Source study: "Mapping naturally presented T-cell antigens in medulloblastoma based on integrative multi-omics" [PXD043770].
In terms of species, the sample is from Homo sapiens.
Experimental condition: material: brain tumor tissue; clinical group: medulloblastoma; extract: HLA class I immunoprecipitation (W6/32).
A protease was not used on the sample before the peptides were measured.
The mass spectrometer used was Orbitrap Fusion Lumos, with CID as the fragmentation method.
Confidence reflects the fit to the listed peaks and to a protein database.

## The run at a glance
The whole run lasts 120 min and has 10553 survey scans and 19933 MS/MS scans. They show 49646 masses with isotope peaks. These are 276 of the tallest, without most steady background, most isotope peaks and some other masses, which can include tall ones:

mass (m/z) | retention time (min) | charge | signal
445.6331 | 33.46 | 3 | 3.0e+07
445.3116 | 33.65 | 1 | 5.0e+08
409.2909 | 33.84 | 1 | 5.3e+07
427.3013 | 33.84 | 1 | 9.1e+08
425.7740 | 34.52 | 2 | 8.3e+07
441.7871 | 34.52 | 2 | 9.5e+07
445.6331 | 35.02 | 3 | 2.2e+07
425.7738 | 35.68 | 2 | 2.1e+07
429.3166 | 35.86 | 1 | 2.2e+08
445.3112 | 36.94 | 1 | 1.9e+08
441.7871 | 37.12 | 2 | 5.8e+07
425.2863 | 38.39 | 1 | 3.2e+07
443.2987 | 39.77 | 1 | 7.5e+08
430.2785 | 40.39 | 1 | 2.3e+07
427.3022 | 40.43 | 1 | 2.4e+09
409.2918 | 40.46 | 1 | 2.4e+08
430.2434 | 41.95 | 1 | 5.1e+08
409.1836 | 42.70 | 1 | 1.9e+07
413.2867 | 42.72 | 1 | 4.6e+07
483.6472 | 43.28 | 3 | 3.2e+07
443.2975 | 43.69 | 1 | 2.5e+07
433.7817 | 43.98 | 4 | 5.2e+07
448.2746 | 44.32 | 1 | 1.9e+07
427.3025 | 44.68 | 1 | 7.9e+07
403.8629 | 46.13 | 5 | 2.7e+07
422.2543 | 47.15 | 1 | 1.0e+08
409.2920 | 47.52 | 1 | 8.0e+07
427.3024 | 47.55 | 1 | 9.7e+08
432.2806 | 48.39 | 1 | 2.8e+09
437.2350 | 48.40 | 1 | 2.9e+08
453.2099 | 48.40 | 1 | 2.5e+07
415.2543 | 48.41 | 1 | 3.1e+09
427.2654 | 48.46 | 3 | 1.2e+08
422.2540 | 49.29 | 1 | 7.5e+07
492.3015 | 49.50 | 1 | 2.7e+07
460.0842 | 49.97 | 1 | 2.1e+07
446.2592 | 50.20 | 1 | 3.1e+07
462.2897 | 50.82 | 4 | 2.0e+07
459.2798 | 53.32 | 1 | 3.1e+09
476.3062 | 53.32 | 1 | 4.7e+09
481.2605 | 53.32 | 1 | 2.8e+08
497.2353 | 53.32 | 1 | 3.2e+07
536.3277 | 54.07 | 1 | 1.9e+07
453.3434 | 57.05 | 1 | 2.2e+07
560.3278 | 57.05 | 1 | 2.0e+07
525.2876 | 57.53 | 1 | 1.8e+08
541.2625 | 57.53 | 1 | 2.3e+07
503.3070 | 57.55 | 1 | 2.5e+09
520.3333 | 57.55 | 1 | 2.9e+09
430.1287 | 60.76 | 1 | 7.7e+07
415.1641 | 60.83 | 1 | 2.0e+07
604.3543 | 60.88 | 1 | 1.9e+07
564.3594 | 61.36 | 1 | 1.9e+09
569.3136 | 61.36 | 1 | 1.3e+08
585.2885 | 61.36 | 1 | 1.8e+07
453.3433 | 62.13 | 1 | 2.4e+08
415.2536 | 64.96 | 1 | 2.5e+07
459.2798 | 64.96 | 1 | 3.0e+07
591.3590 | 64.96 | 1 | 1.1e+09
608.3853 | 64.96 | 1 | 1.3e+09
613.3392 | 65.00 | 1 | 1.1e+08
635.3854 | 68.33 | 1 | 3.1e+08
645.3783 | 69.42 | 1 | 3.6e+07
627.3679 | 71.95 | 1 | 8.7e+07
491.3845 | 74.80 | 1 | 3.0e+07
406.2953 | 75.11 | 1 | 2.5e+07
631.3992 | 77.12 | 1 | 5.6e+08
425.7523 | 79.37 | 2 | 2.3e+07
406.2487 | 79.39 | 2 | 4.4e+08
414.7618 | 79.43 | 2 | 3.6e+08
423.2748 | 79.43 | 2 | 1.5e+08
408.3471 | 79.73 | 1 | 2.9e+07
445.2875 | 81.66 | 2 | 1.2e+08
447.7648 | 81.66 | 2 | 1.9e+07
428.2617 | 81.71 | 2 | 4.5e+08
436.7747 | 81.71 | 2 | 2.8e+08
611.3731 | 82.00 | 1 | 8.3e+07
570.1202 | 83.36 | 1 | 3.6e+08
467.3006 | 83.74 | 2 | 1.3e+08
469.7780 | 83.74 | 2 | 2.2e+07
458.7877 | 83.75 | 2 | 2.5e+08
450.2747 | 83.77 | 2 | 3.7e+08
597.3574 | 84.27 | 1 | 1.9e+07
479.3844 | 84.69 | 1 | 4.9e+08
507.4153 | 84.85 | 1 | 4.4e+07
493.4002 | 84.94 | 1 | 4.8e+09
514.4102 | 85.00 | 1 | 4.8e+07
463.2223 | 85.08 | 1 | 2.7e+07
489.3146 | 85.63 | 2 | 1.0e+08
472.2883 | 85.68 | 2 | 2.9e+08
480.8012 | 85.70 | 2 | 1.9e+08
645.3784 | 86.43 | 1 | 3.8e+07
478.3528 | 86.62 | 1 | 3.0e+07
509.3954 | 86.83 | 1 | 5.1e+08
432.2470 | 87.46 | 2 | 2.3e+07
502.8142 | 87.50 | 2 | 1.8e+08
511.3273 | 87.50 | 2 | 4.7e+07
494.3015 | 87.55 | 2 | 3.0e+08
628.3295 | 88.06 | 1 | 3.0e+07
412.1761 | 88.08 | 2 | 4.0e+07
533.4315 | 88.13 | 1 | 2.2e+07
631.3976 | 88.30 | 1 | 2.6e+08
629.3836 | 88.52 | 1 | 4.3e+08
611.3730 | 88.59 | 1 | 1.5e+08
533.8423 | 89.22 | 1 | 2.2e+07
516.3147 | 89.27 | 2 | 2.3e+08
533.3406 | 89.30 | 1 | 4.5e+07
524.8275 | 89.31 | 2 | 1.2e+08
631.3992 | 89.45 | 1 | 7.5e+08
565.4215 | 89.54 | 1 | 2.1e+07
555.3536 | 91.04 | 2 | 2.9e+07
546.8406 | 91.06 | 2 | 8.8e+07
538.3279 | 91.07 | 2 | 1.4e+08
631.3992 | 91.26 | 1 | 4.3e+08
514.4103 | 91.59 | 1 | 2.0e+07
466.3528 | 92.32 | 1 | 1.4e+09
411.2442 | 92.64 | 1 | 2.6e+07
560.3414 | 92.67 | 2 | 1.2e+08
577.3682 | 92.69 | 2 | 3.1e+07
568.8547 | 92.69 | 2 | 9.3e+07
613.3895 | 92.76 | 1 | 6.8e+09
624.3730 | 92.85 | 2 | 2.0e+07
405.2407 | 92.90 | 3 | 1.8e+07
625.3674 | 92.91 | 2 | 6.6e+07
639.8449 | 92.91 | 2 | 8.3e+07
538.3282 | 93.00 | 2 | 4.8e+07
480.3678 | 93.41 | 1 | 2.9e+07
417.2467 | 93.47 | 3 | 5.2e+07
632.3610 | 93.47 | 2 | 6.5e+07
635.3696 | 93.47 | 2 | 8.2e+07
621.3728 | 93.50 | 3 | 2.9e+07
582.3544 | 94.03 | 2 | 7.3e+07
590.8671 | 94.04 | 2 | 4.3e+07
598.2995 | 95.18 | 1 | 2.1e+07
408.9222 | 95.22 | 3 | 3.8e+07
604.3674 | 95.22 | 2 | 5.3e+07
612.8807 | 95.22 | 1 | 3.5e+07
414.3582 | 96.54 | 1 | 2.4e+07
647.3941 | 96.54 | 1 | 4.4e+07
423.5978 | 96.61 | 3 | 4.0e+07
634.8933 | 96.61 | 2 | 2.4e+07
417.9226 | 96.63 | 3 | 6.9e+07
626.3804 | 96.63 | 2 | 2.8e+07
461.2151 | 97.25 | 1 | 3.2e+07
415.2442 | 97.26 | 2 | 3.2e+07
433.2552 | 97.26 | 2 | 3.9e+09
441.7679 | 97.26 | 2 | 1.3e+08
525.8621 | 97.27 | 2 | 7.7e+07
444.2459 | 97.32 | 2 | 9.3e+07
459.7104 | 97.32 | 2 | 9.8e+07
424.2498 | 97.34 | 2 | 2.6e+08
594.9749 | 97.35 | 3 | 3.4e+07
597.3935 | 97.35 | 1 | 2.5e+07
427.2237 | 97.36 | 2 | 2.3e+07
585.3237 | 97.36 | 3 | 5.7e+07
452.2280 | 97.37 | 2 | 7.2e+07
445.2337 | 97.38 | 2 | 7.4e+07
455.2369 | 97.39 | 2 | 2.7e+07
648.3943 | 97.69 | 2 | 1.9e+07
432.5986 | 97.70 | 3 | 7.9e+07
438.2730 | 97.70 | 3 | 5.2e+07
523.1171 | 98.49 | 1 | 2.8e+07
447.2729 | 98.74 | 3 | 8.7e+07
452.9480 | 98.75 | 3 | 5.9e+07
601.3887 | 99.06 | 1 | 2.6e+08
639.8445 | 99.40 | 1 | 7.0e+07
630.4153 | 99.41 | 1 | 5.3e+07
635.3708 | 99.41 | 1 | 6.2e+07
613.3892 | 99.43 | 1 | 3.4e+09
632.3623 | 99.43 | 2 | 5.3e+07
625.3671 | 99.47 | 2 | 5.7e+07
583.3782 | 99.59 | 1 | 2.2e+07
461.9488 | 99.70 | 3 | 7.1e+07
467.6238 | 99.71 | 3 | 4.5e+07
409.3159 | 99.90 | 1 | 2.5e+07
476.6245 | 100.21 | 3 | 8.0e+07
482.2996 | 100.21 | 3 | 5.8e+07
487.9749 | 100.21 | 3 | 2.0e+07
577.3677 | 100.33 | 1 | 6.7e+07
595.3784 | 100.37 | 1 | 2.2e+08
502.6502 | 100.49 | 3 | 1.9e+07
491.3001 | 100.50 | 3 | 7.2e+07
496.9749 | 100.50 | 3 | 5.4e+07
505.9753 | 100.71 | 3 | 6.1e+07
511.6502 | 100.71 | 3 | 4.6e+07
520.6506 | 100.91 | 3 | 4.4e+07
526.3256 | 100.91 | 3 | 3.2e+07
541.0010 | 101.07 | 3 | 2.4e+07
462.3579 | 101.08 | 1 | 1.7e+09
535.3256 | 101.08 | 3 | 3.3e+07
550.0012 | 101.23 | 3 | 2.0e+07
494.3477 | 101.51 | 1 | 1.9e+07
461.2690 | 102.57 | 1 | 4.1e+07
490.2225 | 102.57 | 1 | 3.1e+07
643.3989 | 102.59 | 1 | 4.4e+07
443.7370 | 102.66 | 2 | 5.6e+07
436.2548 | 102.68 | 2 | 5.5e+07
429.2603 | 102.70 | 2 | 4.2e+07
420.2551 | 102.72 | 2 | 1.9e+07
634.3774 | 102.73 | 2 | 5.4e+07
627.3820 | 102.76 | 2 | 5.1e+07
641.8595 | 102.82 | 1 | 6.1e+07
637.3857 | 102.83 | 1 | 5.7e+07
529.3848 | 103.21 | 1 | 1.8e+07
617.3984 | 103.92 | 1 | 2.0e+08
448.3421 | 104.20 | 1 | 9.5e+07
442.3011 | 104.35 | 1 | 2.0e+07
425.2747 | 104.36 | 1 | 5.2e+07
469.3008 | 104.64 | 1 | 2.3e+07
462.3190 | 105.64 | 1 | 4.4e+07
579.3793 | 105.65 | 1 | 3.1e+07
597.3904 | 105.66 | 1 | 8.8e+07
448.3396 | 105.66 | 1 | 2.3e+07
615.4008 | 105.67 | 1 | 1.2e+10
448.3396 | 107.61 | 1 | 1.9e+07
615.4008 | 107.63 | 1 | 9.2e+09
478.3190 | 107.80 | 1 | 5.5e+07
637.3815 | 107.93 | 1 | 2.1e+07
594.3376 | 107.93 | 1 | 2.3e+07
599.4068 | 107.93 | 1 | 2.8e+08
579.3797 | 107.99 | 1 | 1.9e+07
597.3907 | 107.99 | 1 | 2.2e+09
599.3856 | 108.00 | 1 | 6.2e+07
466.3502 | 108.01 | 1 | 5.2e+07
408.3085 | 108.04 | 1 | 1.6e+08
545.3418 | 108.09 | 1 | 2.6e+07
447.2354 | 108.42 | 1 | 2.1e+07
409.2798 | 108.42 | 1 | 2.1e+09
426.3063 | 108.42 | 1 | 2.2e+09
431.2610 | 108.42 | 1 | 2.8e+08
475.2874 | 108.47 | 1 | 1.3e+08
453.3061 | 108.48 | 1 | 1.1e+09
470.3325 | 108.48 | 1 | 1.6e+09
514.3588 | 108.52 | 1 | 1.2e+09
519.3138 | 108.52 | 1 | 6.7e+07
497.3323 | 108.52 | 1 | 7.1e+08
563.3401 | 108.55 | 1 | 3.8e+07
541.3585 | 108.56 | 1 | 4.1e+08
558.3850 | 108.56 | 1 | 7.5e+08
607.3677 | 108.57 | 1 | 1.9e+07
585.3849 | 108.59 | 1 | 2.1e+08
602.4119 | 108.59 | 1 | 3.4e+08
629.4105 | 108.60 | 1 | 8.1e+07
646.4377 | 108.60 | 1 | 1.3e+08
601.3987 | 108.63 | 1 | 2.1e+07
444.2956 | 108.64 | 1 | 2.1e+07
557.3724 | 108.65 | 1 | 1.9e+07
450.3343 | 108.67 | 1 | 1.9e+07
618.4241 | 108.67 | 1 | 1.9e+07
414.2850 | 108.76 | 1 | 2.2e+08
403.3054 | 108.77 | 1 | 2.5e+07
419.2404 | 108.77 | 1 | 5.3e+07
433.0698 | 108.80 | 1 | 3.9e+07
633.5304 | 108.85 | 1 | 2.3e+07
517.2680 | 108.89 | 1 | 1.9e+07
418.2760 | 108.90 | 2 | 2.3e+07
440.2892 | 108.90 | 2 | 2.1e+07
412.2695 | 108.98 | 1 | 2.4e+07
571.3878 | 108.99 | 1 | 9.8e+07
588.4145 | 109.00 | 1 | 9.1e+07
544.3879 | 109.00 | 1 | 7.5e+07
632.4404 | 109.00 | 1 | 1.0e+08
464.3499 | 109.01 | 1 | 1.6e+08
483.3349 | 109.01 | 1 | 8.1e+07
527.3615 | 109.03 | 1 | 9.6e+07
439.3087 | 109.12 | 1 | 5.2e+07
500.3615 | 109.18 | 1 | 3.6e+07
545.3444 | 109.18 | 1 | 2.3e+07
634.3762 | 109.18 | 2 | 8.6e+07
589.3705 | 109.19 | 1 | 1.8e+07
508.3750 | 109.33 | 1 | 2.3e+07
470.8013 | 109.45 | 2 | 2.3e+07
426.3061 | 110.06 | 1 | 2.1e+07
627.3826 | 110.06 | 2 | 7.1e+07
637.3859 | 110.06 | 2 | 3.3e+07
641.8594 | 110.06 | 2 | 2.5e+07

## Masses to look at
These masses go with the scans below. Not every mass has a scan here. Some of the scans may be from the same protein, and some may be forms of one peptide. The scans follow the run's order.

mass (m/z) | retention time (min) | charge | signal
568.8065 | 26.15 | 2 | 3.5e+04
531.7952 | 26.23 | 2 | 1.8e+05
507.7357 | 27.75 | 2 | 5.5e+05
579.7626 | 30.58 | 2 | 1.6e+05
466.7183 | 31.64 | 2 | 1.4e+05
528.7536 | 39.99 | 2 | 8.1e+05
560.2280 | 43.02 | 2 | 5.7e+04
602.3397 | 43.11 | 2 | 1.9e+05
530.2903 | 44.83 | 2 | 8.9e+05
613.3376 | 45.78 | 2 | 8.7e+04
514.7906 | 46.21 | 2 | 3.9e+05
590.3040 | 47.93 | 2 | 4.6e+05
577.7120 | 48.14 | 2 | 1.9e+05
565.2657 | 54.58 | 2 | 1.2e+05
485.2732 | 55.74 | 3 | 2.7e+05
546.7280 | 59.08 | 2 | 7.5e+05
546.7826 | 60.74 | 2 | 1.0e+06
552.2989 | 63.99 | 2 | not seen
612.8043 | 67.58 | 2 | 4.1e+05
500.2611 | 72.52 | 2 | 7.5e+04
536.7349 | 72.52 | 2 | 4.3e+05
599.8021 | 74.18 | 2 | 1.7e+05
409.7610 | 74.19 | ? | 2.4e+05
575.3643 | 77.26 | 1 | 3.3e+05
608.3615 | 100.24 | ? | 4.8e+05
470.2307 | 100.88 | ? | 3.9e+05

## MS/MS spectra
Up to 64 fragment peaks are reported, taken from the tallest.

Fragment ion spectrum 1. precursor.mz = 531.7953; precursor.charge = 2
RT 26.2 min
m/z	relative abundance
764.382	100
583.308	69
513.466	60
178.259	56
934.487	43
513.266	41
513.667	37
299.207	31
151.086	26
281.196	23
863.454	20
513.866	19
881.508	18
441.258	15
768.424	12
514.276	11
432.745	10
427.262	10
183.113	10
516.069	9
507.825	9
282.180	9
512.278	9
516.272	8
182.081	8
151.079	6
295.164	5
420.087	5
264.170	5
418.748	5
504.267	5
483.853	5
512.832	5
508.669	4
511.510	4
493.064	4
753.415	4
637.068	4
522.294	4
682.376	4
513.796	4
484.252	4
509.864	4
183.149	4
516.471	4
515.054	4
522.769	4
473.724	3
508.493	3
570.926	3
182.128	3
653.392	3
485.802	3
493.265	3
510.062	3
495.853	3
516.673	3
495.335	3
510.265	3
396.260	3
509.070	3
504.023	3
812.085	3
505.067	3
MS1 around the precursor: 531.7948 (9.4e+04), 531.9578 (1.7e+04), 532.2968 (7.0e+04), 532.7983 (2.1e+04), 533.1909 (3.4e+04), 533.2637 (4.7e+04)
Matched peaks: 182.081: y1 +Y, 295.164: y2 +I, 764.382: y6, 863.454: y7 +V, 934.487: y8 +A, 299.207: b3 +KAV, 396.260: b4 +P, 653.392: b6 +KE, 768.424: b7 +D, 881.508: b8 +I, 441.258: b8++, 182.128: b2-H2O, 183.113: b2-NH3, 281.196: b3-H2O, 282.180: b3-NH3, 432.745: b8-NH3++, 583.308: int PKEDI
Rank 1: KAVPKEDIY
Assignment confidence: 0.99
Protein: Heterogeneous nuclear ribonucleoprotein A0 (HNRNPA0, Q13151)

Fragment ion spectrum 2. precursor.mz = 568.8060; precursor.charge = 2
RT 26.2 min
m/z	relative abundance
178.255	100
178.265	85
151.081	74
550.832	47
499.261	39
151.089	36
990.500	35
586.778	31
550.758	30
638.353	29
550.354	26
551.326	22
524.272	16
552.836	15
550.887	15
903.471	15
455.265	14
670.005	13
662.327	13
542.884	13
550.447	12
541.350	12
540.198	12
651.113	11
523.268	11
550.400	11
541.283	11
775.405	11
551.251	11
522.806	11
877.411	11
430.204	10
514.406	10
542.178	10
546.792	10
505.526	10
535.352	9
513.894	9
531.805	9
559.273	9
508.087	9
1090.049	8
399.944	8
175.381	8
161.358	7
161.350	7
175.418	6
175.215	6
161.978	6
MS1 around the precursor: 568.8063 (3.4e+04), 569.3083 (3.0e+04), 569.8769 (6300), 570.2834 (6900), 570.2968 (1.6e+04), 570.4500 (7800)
Matched peaks: 638.353: y5, 499.261: b4, 662.327: b5 +Y, 775.405: b6 +I, 903.471: b7 +Q, 990.500: b8 +S
Rank 1: RVQDYIQSK
Assignment confidence: 0.90
Protein: 6-phosphofructo-2-kinase/fructose-2,6-bisphosphatase 2 (PFKFB2, O60825)

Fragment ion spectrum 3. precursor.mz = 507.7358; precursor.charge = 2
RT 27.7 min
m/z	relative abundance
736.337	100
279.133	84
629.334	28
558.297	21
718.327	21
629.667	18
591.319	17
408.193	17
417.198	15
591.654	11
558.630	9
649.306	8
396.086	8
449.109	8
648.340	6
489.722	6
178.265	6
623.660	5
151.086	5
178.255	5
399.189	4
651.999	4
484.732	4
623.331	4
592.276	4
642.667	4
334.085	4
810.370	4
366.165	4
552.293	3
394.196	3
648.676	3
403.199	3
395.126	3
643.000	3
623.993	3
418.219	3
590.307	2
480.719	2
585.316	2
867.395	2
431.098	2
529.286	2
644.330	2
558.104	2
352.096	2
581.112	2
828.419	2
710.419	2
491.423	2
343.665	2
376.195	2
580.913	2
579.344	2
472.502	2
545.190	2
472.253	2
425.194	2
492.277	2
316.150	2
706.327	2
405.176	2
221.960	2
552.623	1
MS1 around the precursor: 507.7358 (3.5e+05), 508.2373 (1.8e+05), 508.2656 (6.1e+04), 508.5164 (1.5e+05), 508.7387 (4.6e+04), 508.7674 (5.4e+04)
Matched peaks: 279.133: y2 +PY, 366.165: y3 +S, 810.370: y8, 867.395: y9 +G, 418.219: b4, 649.306: b7 +SSG, 736.337: b8 +S, 417.198: b9++ +P, 405.176: y4-H2O, 425.194: y9-H2O++, 316.150: b7-H2O++, 718.327: b8-H2O, 408.193: b9-H2O++
Rank 1: FGGRSSGSPY
Assignment confidence: 0.99
Protein: Heterogeneous nuclear ribonucleoprotein A3 (HNRNPA3, P51991)

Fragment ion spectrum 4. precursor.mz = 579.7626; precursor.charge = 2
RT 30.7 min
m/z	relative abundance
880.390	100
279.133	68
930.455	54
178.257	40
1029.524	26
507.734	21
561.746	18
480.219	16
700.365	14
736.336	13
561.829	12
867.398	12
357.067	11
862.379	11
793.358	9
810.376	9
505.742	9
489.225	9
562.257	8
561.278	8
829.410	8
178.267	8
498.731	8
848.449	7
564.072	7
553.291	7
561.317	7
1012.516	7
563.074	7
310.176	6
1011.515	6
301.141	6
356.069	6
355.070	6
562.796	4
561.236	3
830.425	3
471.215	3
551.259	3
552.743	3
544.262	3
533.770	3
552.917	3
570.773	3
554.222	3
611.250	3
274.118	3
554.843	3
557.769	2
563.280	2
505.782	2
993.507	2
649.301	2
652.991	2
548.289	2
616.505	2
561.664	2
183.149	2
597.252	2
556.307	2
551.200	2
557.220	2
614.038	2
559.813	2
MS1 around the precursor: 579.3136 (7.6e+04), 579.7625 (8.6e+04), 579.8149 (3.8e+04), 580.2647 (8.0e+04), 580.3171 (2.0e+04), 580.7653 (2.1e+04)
Against scan 3, the neutral mass is about 144.05 Da heavier. Recurring here: that scan's y2, y8 and y9. Moved by the same mass, divided by the ion's charge: scan 3's b7 to 793.358 (b9 here), b8 to 880.390 (b10 here), b9++ to 489.225 (b11++ here).
Matched peaks: 279.133: y2 +PY, 597.252: y6, 810.376: y8 +GR, 867.398: y9 +G, 507.734: y10++ +F, 649.301: b7, 736.336: b8 +S, 793.358: b9 +G, 880.390: b10 +S, 489.225: b11++ +P, 498.731: y10-H2O++, 274.118: b3-H2O, 544.262: b6-H2O, 862.379: b10-H2O, 480.219: b11-H2O++
Rank 1: GSFGGRSSGSPY
Assignment confidence: 0.99
Protein: Heterogeneous nuclear ribonucleoprotein A3 (HNRNPA3, P51991)
Probable second peptide in the scan: KVTEGSFVYK (2+, m/z 579.31): 310.176: y2, 700.365: y6, 829.410: y7, 848.449: b8, 930.455: y8, 1011.515: b9, 1029.524: y9

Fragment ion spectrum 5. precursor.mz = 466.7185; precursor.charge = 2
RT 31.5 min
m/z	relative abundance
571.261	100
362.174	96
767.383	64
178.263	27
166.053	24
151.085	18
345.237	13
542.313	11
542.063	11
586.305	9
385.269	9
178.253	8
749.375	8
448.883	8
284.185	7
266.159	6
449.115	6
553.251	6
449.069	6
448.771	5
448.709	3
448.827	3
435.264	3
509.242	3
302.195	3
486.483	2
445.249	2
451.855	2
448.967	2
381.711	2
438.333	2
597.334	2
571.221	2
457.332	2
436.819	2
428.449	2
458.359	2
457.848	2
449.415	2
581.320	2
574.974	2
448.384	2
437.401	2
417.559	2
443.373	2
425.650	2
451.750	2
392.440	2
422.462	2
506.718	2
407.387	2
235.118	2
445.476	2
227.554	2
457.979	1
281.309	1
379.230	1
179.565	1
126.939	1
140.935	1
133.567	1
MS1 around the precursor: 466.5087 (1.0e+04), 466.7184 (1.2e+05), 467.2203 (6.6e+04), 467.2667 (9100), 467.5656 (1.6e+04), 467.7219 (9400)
Matched peaks: 166.053: y1 +M[+15.9949], 362.174: y3 +PV, 509.242: y4 +F, 571.261: b6, 767.383: b8 +PV, 553.251: b6-H2O, 749.375: b8-H2O
Rank 1: HAGGTFPVM[+15.9949]
Assignment confidence: 0.90
Protein: Fibrocystin-L (PKHD1L1, Q86WI1)

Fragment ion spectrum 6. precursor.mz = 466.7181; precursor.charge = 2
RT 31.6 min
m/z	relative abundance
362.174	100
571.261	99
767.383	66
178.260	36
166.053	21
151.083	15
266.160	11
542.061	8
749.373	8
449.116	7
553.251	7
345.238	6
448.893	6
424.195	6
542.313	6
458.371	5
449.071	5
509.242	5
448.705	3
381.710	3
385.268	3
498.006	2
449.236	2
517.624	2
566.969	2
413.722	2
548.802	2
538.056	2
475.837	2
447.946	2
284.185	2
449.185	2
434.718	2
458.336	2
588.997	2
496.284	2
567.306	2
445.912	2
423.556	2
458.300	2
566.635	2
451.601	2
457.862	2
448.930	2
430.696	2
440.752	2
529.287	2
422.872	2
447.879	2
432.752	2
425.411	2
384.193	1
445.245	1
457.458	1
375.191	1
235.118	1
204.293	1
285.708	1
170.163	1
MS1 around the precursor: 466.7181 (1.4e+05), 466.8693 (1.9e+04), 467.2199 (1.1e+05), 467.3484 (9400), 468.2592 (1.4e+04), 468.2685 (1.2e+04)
Same precursor as scan 5 and at about the same time. Recurring here: that scan's b6, b8, y1, y3 and y4.
Matched peaks: 166.053: y1 +M[+15.9949], 362.174: y3 +PV, 509.242: y4 +F, 424.195: b5, 571.261: b6 +F, 767.383: b8 +PV, 384.193: b8++, 445.245: y4-CH4SO, 553.251: b6-H2O, 749.373: b8-H2O, 375.191: b8-H2O++, 434.718: p-CH4SO++
Rank 1: HAGGTFPVM[+15.9949]
Assignment confidence: 0.90
Protein: Fibrocystin-L (PKHD1L1, Q86WI1)

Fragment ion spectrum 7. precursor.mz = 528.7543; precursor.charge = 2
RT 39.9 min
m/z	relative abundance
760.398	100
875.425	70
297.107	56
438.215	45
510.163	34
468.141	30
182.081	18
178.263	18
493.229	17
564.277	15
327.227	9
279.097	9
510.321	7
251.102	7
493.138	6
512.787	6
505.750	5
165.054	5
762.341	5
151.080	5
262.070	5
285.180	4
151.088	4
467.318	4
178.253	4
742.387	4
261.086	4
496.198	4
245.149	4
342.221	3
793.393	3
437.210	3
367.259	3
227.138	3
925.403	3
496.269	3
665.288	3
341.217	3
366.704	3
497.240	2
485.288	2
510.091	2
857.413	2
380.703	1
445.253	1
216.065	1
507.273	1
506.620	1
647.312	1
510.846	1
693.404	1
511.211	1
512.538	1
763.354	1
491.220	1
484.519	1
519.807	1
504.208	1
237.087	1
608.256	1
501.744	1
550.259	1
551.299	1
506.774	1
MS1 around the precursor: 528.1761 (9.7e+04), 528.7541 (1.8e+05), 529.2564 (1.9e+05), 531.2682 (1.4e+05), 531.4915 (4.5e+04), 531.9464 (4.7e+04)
Matched peaks: 182.081: y1 +Y, 297.107: y2 +D, 493.229: y4 +PV, 608.256: y5 +D, 564.277: b5, 760.398: b7 +PV, 380.703: b7++, 875.425: b8 +D, 438.215: b8++, 279.097: y2-H2O, 925.403: y8-H2O, 742.387: b7-H2O, 857.413: b8-H2O, 647.312: int PHTDPV
Rank 1: IPHTDPVDY
Assignment confidence: 0.99
Protein: Non-structural maintenance of chromosomes element 3 homolog (NSMCE3, Q96MG7)

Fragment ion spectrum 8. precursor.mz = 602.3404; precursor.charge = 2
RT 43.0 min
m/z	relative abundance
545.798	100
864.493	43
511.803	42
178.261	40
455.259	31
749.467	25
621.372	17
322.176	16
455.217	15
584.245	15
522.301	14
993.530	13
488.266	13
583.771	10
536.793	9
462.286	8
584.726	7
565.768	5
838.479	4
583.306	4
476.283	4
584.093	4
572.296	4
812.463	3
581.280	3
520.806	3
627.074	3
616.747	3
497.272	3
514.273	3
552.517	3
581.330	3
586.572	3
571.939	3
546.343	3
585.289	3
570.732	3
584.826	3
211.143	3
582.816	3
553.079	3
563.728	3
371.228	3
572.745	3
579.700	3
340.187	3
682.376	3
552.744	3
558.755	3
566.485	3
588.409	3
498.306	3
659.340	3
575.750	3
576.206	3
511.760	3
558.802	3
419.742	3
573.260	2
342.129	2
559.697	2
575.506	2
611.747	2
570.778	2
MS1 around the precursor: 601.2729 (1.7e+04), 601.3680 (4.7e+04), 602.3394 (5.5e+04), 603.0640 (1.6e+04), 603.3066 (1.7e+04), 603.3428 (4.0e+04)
Matched peaks: 522.301: y4, 621.372: y5 +V, 749.467: y6 +K, 864.493: y7 +D, 993.530: y8 +E, 497.272: y8++, 545.798: y9++ +P, 211.143: b2 +LP, 340.187: b3 +E, 455.217: b4 +D, 583.306: b5 +K, 682.376: b6 +V, 838.479: b7 +R, 419.742: b7++, 476.283: b8++ +I, 511.803: b9++ +A, 488.266: y8-H2O++, 536.793: y9-H2O++, 322.176: b3-H2O, 342.129: int PED
Rank 1: LPEDKVRIAY
Assignment confidence: 0.99
Protein: Fibrocystin-L (PKHD1L1, Q86WI1)

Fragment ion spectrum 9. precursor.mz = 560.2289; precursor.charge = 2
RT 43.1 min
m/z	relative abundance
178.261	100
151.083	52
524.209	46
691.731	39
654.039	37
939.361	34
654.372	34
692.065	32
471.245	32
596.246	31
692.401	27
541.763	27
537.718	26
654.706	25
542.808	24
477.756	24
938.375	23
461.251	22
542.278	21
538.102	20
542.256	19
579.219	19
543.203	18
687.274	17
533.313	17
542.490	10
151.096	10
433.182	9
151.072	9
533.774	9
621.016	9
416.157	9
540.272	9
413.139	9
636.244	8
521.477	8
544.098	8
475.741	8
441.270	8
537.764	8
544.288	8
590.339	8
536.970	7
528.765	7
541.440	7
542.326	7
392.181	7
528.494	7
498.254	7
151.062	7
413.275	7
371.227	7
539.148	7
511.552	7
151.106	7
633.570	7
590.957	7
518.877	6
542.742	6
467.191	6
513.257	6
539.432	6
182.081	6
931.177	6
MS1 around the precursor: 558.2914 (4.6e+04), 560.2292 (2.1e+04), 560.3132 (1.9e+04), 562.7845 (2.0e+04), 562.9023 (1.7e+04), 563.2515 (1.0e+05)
Matched peaks: 182.081: y1 +Y, 467.191: y5, 524.209: y6 +G, 687.274: y7 +Y, 433.182: b5, 596.246: b6 +Y, 938.375: b11, 416.157: b5-NH3, 579.219: b6-NH3, 636.244: b7-NH3
Rank 1: FGGGNYGGGGNY
Assignment confidence: 0.90
Protein: Heterogeneous nuclear ribonucleoprotein A3 (HNRNPA3, P51991)

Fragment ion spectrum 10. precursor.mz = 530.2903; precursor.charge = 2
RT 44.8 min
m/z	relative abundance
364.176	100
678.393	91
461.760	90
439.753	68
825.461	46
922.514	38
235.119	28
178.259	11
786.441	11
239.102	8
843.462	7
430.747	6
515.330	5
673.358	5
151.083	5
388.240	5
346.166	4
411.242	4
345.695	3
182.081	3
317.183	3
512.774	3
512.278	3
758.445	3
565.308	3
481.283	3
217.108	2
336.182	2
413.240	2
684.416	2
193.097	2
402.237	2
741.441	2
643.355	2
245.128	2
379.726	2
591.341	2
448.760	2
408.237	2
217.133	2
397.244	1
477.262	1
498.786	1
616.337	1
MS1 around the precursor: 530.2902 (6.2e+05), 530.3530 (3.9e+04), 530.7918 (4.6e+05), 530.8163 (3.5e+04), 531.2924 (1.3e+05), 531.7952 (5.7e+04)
Matched peaks: 182.081: y1 +Y, 239.102: y2 +G, 565.308: y5 +RGI, 678.393: y6 +L, 825.461: y7 +F, 922.514: y8 +P, 461.760: y8++, 235.119: b2 +HP, 411.242: b7++, 439.753: b8++ +G, 217.108: b2-H2O, 364.176: b3-H2O, 477.262: b4-H2O, 317.183: b5-H2O++, 345.695: b6-H2O++, 402.237: b7-H2O++, 430.747: b8-H2O++, 217.133: int PF-CO, 245.128: int PF, 684.416: int PFLRGI
Rank 1: HPFLRGIGY
Assignment confidence: 0.99
Protein: Fibrocystin-L (PKHD1L1, Q86WI1)

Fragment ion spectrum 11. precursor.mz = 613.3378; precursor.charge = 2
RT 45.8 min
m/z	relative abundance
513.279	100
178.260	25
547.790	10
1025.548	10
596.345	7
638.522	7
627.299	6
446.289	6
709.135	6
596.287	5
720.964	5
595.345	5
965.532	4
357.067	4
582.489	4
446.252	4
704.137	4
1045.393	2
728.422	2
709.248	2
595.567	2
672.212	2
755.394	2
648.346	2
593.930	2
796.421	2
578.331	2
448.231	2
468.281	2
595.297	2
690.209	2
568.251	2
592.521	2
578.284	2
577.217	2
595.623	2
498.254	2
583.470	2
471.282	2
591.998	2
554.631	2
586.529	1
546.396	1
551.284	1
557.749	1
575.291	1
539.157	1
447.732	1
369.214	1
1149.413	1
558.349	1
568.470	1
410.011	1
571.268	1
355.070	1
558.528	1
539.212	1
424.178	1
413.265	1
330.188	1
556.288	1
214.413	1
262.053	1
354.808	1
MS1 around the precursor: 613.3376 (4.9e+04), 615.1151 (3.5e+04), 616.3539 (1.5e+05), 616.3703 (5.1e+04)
Matched peaks: 471.282: y4, 728.422: y6 +EK, 1025.548: y9 +PAE, 513.279: y9++, 369.214: b4, 498.254: b5 +E, 627.299: b6 +E, 755.394: b7 +K, 965.532: b9 +PI, 547.790: b10++ +E, 468.281: int EKPI
Rank 1: VTPAEEKPIEI
Assignment confidence: 0.99
Protein: Ribosome biogenesis protein BRX1 homolog (BRIX1, Q8TDN6)

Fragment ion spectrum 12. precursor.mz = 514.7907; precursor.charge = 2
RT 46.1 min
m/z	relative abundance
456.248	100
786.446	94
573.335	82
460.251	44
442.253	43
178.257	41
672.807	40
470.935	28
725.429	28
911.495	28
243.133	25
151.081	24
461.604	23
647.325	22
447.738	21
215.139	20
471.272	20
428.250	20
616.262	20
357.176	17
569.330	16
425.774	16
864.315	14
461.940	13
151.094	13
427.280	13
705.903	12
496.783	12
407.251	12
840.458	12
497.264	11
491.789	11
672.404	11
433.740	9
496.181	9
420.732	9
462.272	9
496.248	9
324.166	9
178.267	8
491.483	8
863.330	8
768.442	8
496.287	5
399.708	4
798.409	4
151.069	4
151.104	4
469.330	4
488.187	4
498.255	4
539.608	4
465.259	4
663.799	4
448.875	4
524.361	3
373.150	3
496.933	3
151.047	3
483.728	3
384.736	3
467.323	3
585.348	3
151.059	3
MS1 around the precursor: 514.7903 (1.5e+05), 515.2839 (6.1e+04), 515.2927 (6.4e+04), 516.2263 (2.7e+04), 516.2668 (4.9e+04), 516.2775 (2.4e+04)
Matched peaks: 460.251: y4, 573.335: y5 +I, 672.404: y6 +V, 786.446: y7 +N, 243.133: b2 +LE, 357.176: b3 +N, 456.248: b4 +V, 569.330: b5 +I, 725.429: b6 +R, 840.458: b7 +D, 420.732: b7++, 911.495: b8 +A, 768.442: y7-H2O, 447.738: b8-NH3++, 215.139: a2, 428.250: a4
Rank 1: LENVIRDAV
Assignment confidence: 0.99
Protein: Histone H4 (H4C1, P62805)

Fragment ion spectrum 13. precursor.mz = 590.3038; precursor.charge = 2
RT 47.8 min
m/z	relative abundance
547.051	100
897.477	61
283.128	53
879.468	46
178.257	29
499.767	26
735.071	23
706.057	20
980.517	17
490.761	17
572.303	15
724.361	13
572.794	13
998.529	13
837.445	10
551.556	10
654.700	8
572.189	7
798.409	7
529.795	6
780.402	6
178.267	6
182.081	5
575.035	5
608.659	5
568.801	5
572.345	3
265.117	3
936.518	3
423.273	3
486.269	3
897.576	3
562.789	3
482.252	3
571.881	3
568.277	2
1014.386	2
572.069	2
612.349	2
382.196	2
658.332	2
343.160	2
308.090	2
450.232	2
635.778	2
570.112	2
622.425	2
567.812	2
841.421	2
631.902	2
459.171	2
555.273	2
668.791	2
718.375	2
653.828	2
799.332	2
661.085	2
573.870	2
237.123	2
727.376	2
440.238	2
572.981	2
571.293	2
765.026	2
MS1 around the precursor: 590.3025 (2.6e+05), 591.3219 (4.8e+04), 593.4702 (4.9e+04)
Matched peaks: 182.081: y1 +Y, 283.128: y2 +T, 382.196: y3 +V, 724.361: y6 +RDA, 837.445: y7 +I, 936.518: y8 +V, 343.160: b3 +ENV, 612.349: b5 +IR, 727.376: b6 +D, 798.409: b7 +A, 897.477: b8 +V, 998.529: b9 +T, 499.767: b9++, 265.117: y2-H2O, 780.402: b7-H2O, 879.468: b8-H2O, 440.238: b8-H2O++, 980.517: b9-H2O, 490.761: b9-H2O++
Rank 1: ENVIRDAVTY
Assignment confidence: 0.99
Protein: Histone H4 (H4C1, P62805)

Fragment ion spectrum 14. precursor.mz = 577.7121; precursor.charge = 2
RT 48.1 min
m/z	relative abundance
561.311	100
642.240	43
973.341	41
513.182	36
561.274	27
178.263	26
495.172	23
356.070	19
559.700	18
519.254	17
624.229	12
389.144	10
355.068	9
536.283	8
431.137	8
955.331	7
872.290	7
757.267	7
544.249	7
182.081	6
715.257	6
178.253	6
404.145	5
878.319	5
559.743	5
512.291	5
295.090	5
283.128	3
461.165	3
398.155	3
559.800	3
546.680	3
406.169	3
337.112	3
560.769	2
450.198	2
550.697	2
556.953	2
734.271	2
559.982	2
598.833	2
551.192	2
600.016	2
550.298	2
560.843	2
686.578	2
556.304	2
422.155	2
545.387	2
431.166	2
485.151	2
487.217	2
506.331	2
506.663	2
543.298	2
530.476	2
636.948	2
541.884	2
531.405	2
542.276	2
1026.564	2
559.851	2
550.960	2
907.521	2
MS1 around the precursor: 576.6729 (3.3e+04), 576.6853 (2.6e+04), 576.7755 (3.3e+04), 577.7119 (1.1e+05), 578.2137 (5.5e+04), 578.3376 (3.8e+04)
Matched peaks: 182.081: y1 +Y, 283.128: y2 +T, 398.155: y3 +D, 513.182: y4 +D, 422.155: b3 +EEY, 642.240: b5 +GY, 757.267: b6 +D, 872.290: b7 +D, 973.341: b8 +T, 495.172: y4-H2O, 715.257: y6-H2O, 878.319: y7-H2O, 404.145: b3-H2O, 461.165: b4-H2O, 624.229: b5-H2O, 955.331: b8-H2O
Rank 1: EEYGYDDTY
Assignment confidence: 0.99
Protein: KH domain-containing, RNA-binding, signal transduction-associated protein 1 (KHDRBS1, Q07666)

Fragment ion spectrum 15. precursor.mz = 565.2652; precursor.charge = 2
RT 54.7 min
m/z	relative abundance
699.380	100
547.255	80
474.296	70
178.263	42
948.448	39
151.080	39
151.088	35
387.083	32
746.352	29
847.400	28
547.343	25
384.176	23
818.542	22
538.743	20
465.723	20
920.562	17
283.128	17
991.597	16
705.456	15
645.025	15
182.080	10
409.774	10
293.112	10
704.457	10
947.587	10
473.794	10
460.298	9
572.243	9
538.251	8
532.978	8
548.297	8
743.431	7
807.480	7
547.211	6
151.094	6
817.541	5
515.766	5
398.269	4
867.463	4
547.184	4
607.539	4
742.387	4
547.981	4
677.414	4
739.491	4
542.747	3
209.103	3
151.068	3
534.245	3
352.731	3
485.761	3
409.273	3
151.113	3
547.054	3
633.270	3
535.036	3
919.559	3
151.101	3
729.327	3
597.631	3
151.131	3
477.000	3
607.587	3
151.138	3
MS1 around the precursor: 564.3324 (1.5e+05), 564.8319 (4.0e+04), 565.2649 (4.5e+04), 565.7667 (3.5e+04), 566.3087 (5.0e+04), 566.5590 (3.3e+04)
Matched peaks: 182.080: y1 +Y, 283.128: y2 +T, 384.176: y3 +T, 633.270: b5, 746.352: b6 +L, 847.400: b7 +T, 948.448: b8 +T, 729.327: b6-NH3
Rank 1: QPM[+15.9949]PYLTTY
Assignment confidence: 0.98
Protein: YTH domain-containing family protein 3 (YTHDF3, Q7Z739)

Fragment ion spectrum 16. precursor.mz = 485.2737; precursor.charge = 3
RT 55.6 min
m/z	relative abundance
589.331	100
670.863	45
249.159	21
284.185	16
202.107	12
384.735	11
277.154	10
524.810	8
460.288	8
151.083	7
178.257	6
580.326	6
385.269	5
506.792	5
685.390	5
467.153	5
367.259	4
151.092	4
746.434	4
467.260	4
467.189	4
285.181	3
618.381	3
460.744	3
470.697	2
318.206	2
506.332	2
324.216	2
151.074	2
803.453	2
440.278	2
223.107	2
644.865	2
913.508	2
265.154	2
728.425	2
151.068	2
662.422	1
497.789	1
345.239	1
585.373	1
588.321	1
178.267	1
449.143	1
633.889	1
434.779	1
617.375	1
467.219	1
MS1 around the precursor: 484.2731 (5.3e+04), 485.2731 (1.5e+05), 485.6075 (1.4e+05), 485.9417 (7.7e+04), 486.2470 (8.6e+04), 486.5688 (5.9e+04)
Matched peaks: 265.154: y2 +VF, 506.332: y4 +LK, 662.422: y6 +GV, 460.288: y8++ +TR, 524.810: y9++ +E, 589.331: y10++ +E, 670.863: y11++ +Y, 277.154: b2 +IY, 644.865: b11++, 580.326: y10-H2O++, 249.159: a2
Rank 1: IYEETRGVLKVF
Assignment confidence: 0.99
Protein: Histone H4 (H4C1, P62805)

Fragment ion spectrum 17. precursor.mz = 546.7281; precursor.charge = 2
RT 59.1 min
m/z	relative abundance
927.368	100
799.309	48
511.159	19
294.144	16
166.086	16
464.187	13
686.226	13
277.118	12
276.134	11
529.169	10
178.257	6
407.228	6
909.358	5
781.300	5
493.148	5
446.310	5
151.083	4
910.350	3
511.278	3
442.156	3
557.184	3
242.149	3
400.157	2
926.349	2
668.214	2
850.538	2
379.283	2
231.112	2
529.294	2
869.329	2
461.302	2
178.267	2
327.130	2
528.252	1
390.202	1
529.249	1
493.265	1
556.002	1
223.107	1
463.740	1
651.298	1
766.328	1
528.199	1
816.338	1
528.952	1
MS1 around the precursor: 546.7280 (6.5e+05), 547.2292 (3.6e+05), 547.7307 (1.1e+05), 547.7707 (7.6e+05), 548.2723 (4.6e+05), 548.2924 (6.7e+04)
Matched peaks: 166.086: y1 +F, 294.144: y2 +Q, 407.228: y3 +I, 651.298: y5 +DE, 766.328: y6 +D, 327.130: b4, 442.156: b5 +D, 557.184: b6 +D, 686.226: b7 +E, 799.309: b8 +I, 927.368: b9 +Q, 276.134: y2-H2O, 277.118: y2-NH3, 390.202: y3-NH3, 668.214: b7-H2O, 781.300: b8-H2O, 909.358: b9-H2O, 910.350: b9-NH3, 242.149: int IQ
Rank 1: GPGDDDEIQF
Assignment confidence: 0.98
Protein: Eukaryotic translation initiation factor 1A, Y-chromosomal (EIF1AY, O14602) (or a close relative)

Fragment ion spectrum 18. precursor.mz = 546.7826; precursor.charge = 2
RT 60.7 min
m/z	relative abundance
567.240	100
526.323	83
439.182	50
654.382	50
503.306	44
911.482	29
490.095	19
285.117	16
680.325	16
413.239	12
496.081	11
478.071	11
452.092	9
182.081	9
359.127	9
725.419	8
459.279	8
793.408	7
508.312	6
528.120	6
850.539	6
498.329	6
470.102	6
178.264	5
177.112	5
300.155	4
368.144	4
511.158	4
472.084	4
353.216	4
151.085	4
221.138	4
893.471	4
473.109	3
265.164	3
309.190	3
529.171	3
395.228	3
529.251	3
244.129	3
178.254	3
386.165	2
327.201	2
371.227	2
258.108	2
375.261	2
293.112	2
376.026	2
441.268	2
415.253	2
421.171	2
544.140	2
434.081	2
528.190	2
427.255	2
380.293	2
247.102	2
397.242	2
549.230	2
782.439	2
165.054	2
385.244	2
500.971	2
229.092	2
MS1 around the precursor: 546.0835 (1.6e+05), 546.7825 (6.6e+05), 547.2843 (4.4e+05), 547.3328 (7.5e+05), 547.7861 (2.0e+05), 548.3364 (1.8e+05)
Matched peaks: 182.081: y1 +Y, 368.144: y3 +GE, 439.182: y4 +A, 567.240: y5 +Q, 680.325: y6 +I, 793.408: y7 +L, 300.155: b3 +EAV, 413.239: b4 +L, 526.323: b5 +I, 654.382: b6 +Q, 725.419: b7 +A, 782.439: b8 +G, 911.482: b9 +E, 293.112: y2-H2O, 421.171: y4-H2O, 549.230: y5-H2O, 395.228: b4-H2O, 508.312: b5-H2O, 893.471: b9-H2O, 385.244: a4, 498.329: a5, 258.108: int AGE, 386.165: int QAGE
Rank 1: EAVLIQAGEY
Assignment confidence: 0.99
Protein: Coagulation factor XIII A chain (F13A1, P00488)

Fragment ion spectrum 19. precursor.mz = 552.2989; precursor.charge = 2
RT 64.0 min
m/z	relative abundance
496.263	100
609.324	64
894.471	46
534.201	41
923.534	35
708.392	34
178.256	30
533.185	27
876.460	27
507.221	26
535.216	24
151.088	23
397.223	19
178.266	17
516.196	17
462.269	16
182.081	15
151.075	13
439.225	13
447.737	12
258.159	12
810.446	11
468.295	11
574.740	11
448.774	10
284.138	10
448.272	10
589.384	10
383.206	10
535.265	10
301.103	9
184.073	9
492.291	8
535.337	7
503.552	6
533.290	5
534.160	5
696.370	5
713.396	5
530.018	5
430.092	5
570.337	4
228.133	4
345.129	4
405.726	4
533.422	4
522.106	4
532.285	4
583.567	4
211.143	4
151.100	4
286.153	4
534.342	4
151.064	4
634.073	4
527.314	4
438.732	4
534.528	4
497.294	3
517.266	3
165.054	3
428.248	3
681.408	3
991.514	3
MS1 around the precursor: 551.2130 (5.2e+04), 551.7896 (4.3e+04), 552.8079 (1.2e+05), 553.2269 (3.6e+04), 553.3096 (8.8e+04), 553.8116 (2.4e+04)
Matched peaks: 182.081: y1 +Y, 876.460: y7, 438.732: y7++, 228.133: b2 +QV, 609.324: b5 +FPH
Rank 1: QVFPHLSLY
Assignment confidence: 0.30
Alternatives: other 0.70
Protein: Leucine-rich repeat-containing protein 66 (LRRC66, Q68CR7), if the peptide is right
Probable second peptide in the scan: LPWVGKELY (2+, m/z 552.81): 211.143: b2, 397.223: b3, 681.408: b6, 708.392: y6, 810.446: b7, 894.471: y7, 923.534: b8

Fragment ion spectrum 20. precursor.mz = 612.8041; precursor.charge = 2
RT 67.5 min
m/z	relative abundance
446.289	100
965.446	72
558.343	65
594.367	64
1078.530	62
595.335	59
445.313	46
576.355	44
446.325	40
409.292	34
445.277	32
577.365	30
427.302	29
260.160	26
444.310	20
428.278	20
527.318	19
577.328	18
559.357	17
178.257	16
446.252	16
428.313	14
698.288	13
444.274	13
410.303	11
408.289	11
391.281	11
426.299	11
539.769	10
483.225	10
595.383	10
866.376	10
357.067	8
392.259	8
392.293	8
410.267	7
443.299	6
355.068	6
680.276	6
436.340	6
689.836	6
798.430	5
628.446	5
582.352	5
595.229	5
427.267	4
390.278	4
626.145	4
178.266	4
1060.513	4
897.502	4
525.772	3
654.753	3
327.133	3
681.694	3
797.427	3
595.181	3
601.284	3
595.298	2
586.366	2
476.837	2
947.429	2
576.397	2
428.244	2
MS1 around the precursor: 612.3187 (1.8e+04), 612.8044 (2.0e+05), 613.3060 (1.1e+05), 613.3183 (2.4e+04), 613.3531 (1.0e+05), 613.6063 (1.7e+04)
Matched peaks: none
Rank 1: unassigned

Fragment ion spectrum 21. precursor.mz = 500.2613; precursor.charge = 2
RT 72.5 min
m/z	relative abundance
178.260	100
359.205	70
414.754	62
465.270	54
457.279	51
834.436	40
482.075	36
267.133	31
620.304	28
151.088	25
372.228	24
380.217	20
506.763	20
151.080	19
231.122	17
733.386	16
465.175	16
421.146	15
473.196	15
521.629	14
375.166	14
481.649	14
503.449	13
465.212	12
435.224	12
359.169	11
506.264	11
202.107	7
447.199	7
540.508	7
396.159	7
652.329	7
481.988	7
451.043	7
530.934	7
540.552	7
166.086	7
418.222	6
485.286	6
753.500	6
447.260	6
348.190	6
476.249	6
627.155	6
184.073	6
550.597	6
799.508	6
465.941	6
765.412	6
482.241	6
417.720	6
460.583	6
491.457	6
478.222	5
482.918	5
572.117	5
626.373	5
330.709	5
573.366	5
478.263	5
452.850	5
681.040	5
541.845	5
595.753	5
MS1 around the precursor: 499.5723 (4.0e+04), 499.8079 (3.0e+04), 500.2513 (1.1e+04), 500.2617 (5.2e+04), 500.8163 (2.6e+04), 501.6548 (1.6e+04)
Matched peaks: 166.086: y1 +F, 267.133: y2 +T, 380.217: y3 +I, 652.329: y6 +SAN, 765.412: y7 +L, 348.190: b3 +AYL, 435.224: b4 +S, 506.264: b5 +A, 620.304: b6 +N, 733.386: b7 +I, 834.436: b8 +T, 476.249: y4-H2O, 478.263: a5
Rank 1: AYLSANITF
Assignment confidence: 0.99
Protein: Coagulation factor XIII A chain (F13A1, P00488)

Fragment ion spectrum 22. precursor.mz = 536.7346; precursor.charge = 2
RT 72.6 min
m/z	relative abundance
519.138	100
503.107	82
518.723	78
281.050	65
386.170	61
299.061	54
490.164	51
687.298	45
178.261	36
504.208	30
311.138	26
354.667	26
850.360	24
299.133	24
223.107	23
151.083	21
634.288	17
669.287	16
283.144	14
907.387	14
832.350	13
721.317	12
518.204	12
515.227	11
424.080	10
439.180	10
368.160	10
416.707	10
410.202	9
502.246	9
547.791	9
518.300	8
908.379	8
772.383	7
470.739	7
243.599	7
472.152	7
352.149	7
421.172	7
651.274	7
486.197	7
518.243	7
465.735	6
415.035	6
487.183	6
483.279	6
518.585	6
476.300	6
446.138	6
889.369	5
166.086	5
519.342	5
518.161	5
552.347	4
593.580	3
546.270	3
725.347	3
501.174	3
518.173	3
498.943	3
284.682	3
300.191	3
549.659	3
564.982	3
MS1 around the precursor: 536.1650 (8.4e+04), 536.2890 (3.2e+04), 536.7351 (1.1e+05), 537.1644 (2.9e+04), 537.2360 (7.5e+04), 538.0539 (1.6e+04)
Matched peaks: 166.086: y1 +F, 223.107: y2 +G, 386.170: y3 +Y, 634.288: y5 +TF, 721.317: y6 +S, 352.149: b3 +SYT, 439.180: b4 +S, 687.298: b6 +TF, 850.360: b7 +Y, 907.387: b8 +G, 368.160: y3-H2O, 515.227: y4-H2O, 421.172: b4-H2O, 669.287: b6-H2O, 832.350: b7-H2O, 889.369: b8-H2O
Rank 1: SYTSTFYGF
Assignment confidence: 0.99
Protein: Fibrocystin-L (PKHD1L1, Q86WI1)

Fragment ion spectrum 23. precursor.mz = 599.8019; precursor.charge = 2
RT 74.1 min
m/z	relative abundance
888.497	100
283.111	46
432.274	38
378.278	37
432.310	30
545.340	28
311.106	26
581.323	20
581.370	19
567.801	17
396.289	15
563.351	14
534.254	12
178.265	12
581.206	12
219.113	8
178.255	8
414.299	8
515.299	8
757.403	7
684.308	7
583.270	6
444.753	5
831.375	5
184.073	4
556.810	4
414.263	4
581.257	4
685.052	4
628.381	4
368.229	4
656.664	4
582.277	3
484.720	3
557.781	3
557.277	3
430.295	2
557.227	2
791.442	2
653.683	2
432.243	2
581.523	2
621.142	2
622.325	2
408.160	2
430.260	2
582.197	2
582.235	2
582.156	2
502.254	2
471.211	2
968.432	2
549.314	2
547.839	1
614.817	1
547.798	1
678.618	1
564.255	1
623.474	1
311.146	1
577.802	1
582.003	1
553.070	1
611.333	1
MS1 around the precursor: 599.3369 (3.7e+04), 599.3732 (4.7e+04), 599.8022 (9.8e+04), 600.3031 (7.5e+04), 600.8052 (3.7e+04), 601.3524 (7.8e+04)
Matched peaks: 368.229: y3 +HVL, 515.299: y4 +F, 628.381: y5 +I, 791.442: y6 +Y, 888.497: y7 +P, 444.753: y7++, 311.106: b2 +M[+15.9949]Y, 408.160: b3 +P, 684.308: b5 +YI, 831.375: b6 +F, 968.432: b7 +H, 484.720: b7++, 534.254: b8++ +V, 283.111: a2, 567.801: p-CH4SO++, 757.403: int PYIFHV
Rank 1: M[+15.9949]YPYIFHVL
Assignment confidence: 0.99
Protein: Constitutive coactivator of PPAR-gamma-like protein 1 (FAM120A, Q9NZB2)

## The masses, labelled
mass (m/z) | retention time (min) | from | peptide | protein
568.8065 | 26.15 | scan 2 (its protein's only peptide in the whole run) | RVQDYIQSK | PFKFB2 (rests on one peptide)
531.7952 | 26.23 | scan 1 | KAVPKEDIY | HNRNPA0
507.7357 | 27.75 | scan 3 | FGGRSSGSPY | HNRNPA3
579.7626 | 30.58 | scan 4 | GSFGGRSSGSPY | HNRNPA3
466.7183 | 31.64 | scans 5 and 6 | HAGGTFPVM[+15.9949] | PKHD1L1
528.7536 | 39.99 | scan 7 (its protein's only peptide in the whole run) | IPHTDPVDY | NSMCE3 (rests on one peptide)
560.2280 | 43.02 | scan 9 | FGGGNYGGGGNY | HNRNPA3
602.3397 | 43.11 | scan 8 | LPEDKVRIAY | PKHD1L1
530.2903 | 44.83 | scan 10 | HPFLRGIGY | PKHD1L1
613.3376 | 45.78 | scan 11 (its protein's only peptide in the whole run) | VTPAEEKPIEI | BRIX1 (rests on one peptide)
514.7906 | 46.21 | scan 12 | LENVIRDAV | H4C1
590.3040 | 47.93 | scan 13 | ENVIRDAVTY | H4C1
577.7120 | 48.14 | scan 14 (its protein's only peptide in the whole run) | EEYGYDDTY | KHDRBS1 (rests on one peptide)
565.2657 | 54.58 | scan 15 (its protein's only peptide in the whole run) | QPM[+15.9949]PYLTTY | YTHDF3 (rests on one peptide)
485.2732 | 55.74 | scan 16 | IYEETRGVLKVF | H4C1
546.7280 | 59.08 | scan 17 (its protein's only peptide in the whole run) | GPGDDDEIQF | EIF1AY (or a close relative) (rests on one peptide)
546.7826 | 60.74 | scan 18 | EAVLIQAGEY | F13A1
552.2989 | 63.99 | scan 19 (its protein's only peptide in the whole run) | QVFPHLSLY (only a guess) | LRRC66, if the peptide is right (rests on one peptide)
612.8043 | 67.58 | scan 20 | unlabelled | -
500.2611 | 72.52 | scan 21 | AYLSANITF | F13A1
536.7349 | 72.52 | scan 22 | SYTSTFYGF | PKHD1L1
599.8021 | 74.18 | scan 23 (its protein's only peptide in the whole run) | M[+15.9949]YPYIFHVL | FAM120A (rests on one peptide)
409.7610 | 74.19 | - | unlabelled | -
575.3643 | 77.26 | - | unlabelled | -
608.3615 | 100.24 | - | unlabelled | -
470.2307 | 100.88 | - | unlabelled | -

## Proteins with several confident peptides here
- Scans 3, 4 and 9: 3 peptides of Heterogeneous nuclear ribonucleoprotein A3 (HNRNPA3, P51991). These scans cover residues 318-329 and 349-360 of its 378 residues.
- Scans 5, 6, 8, 10 and 22: 4 peptides of Fibrocystin-L (PKHD1L1, Q86WI1). These scans cover residues 423-432, 1429-1437, 1972-1980 and 2910-2918 of its 4243 residues.
- Scans 12, 13 and 16: 3 peptides of Histone H4 (H4C1, P62805). These scans cover residues 51-73 of its 103 residues.
- Scans 18 and 21: 2 peptides of Coagulation factor XIII A chain (F13A1, P00488). These scans cover residues 552-560 and 586-595 of its 732 residues.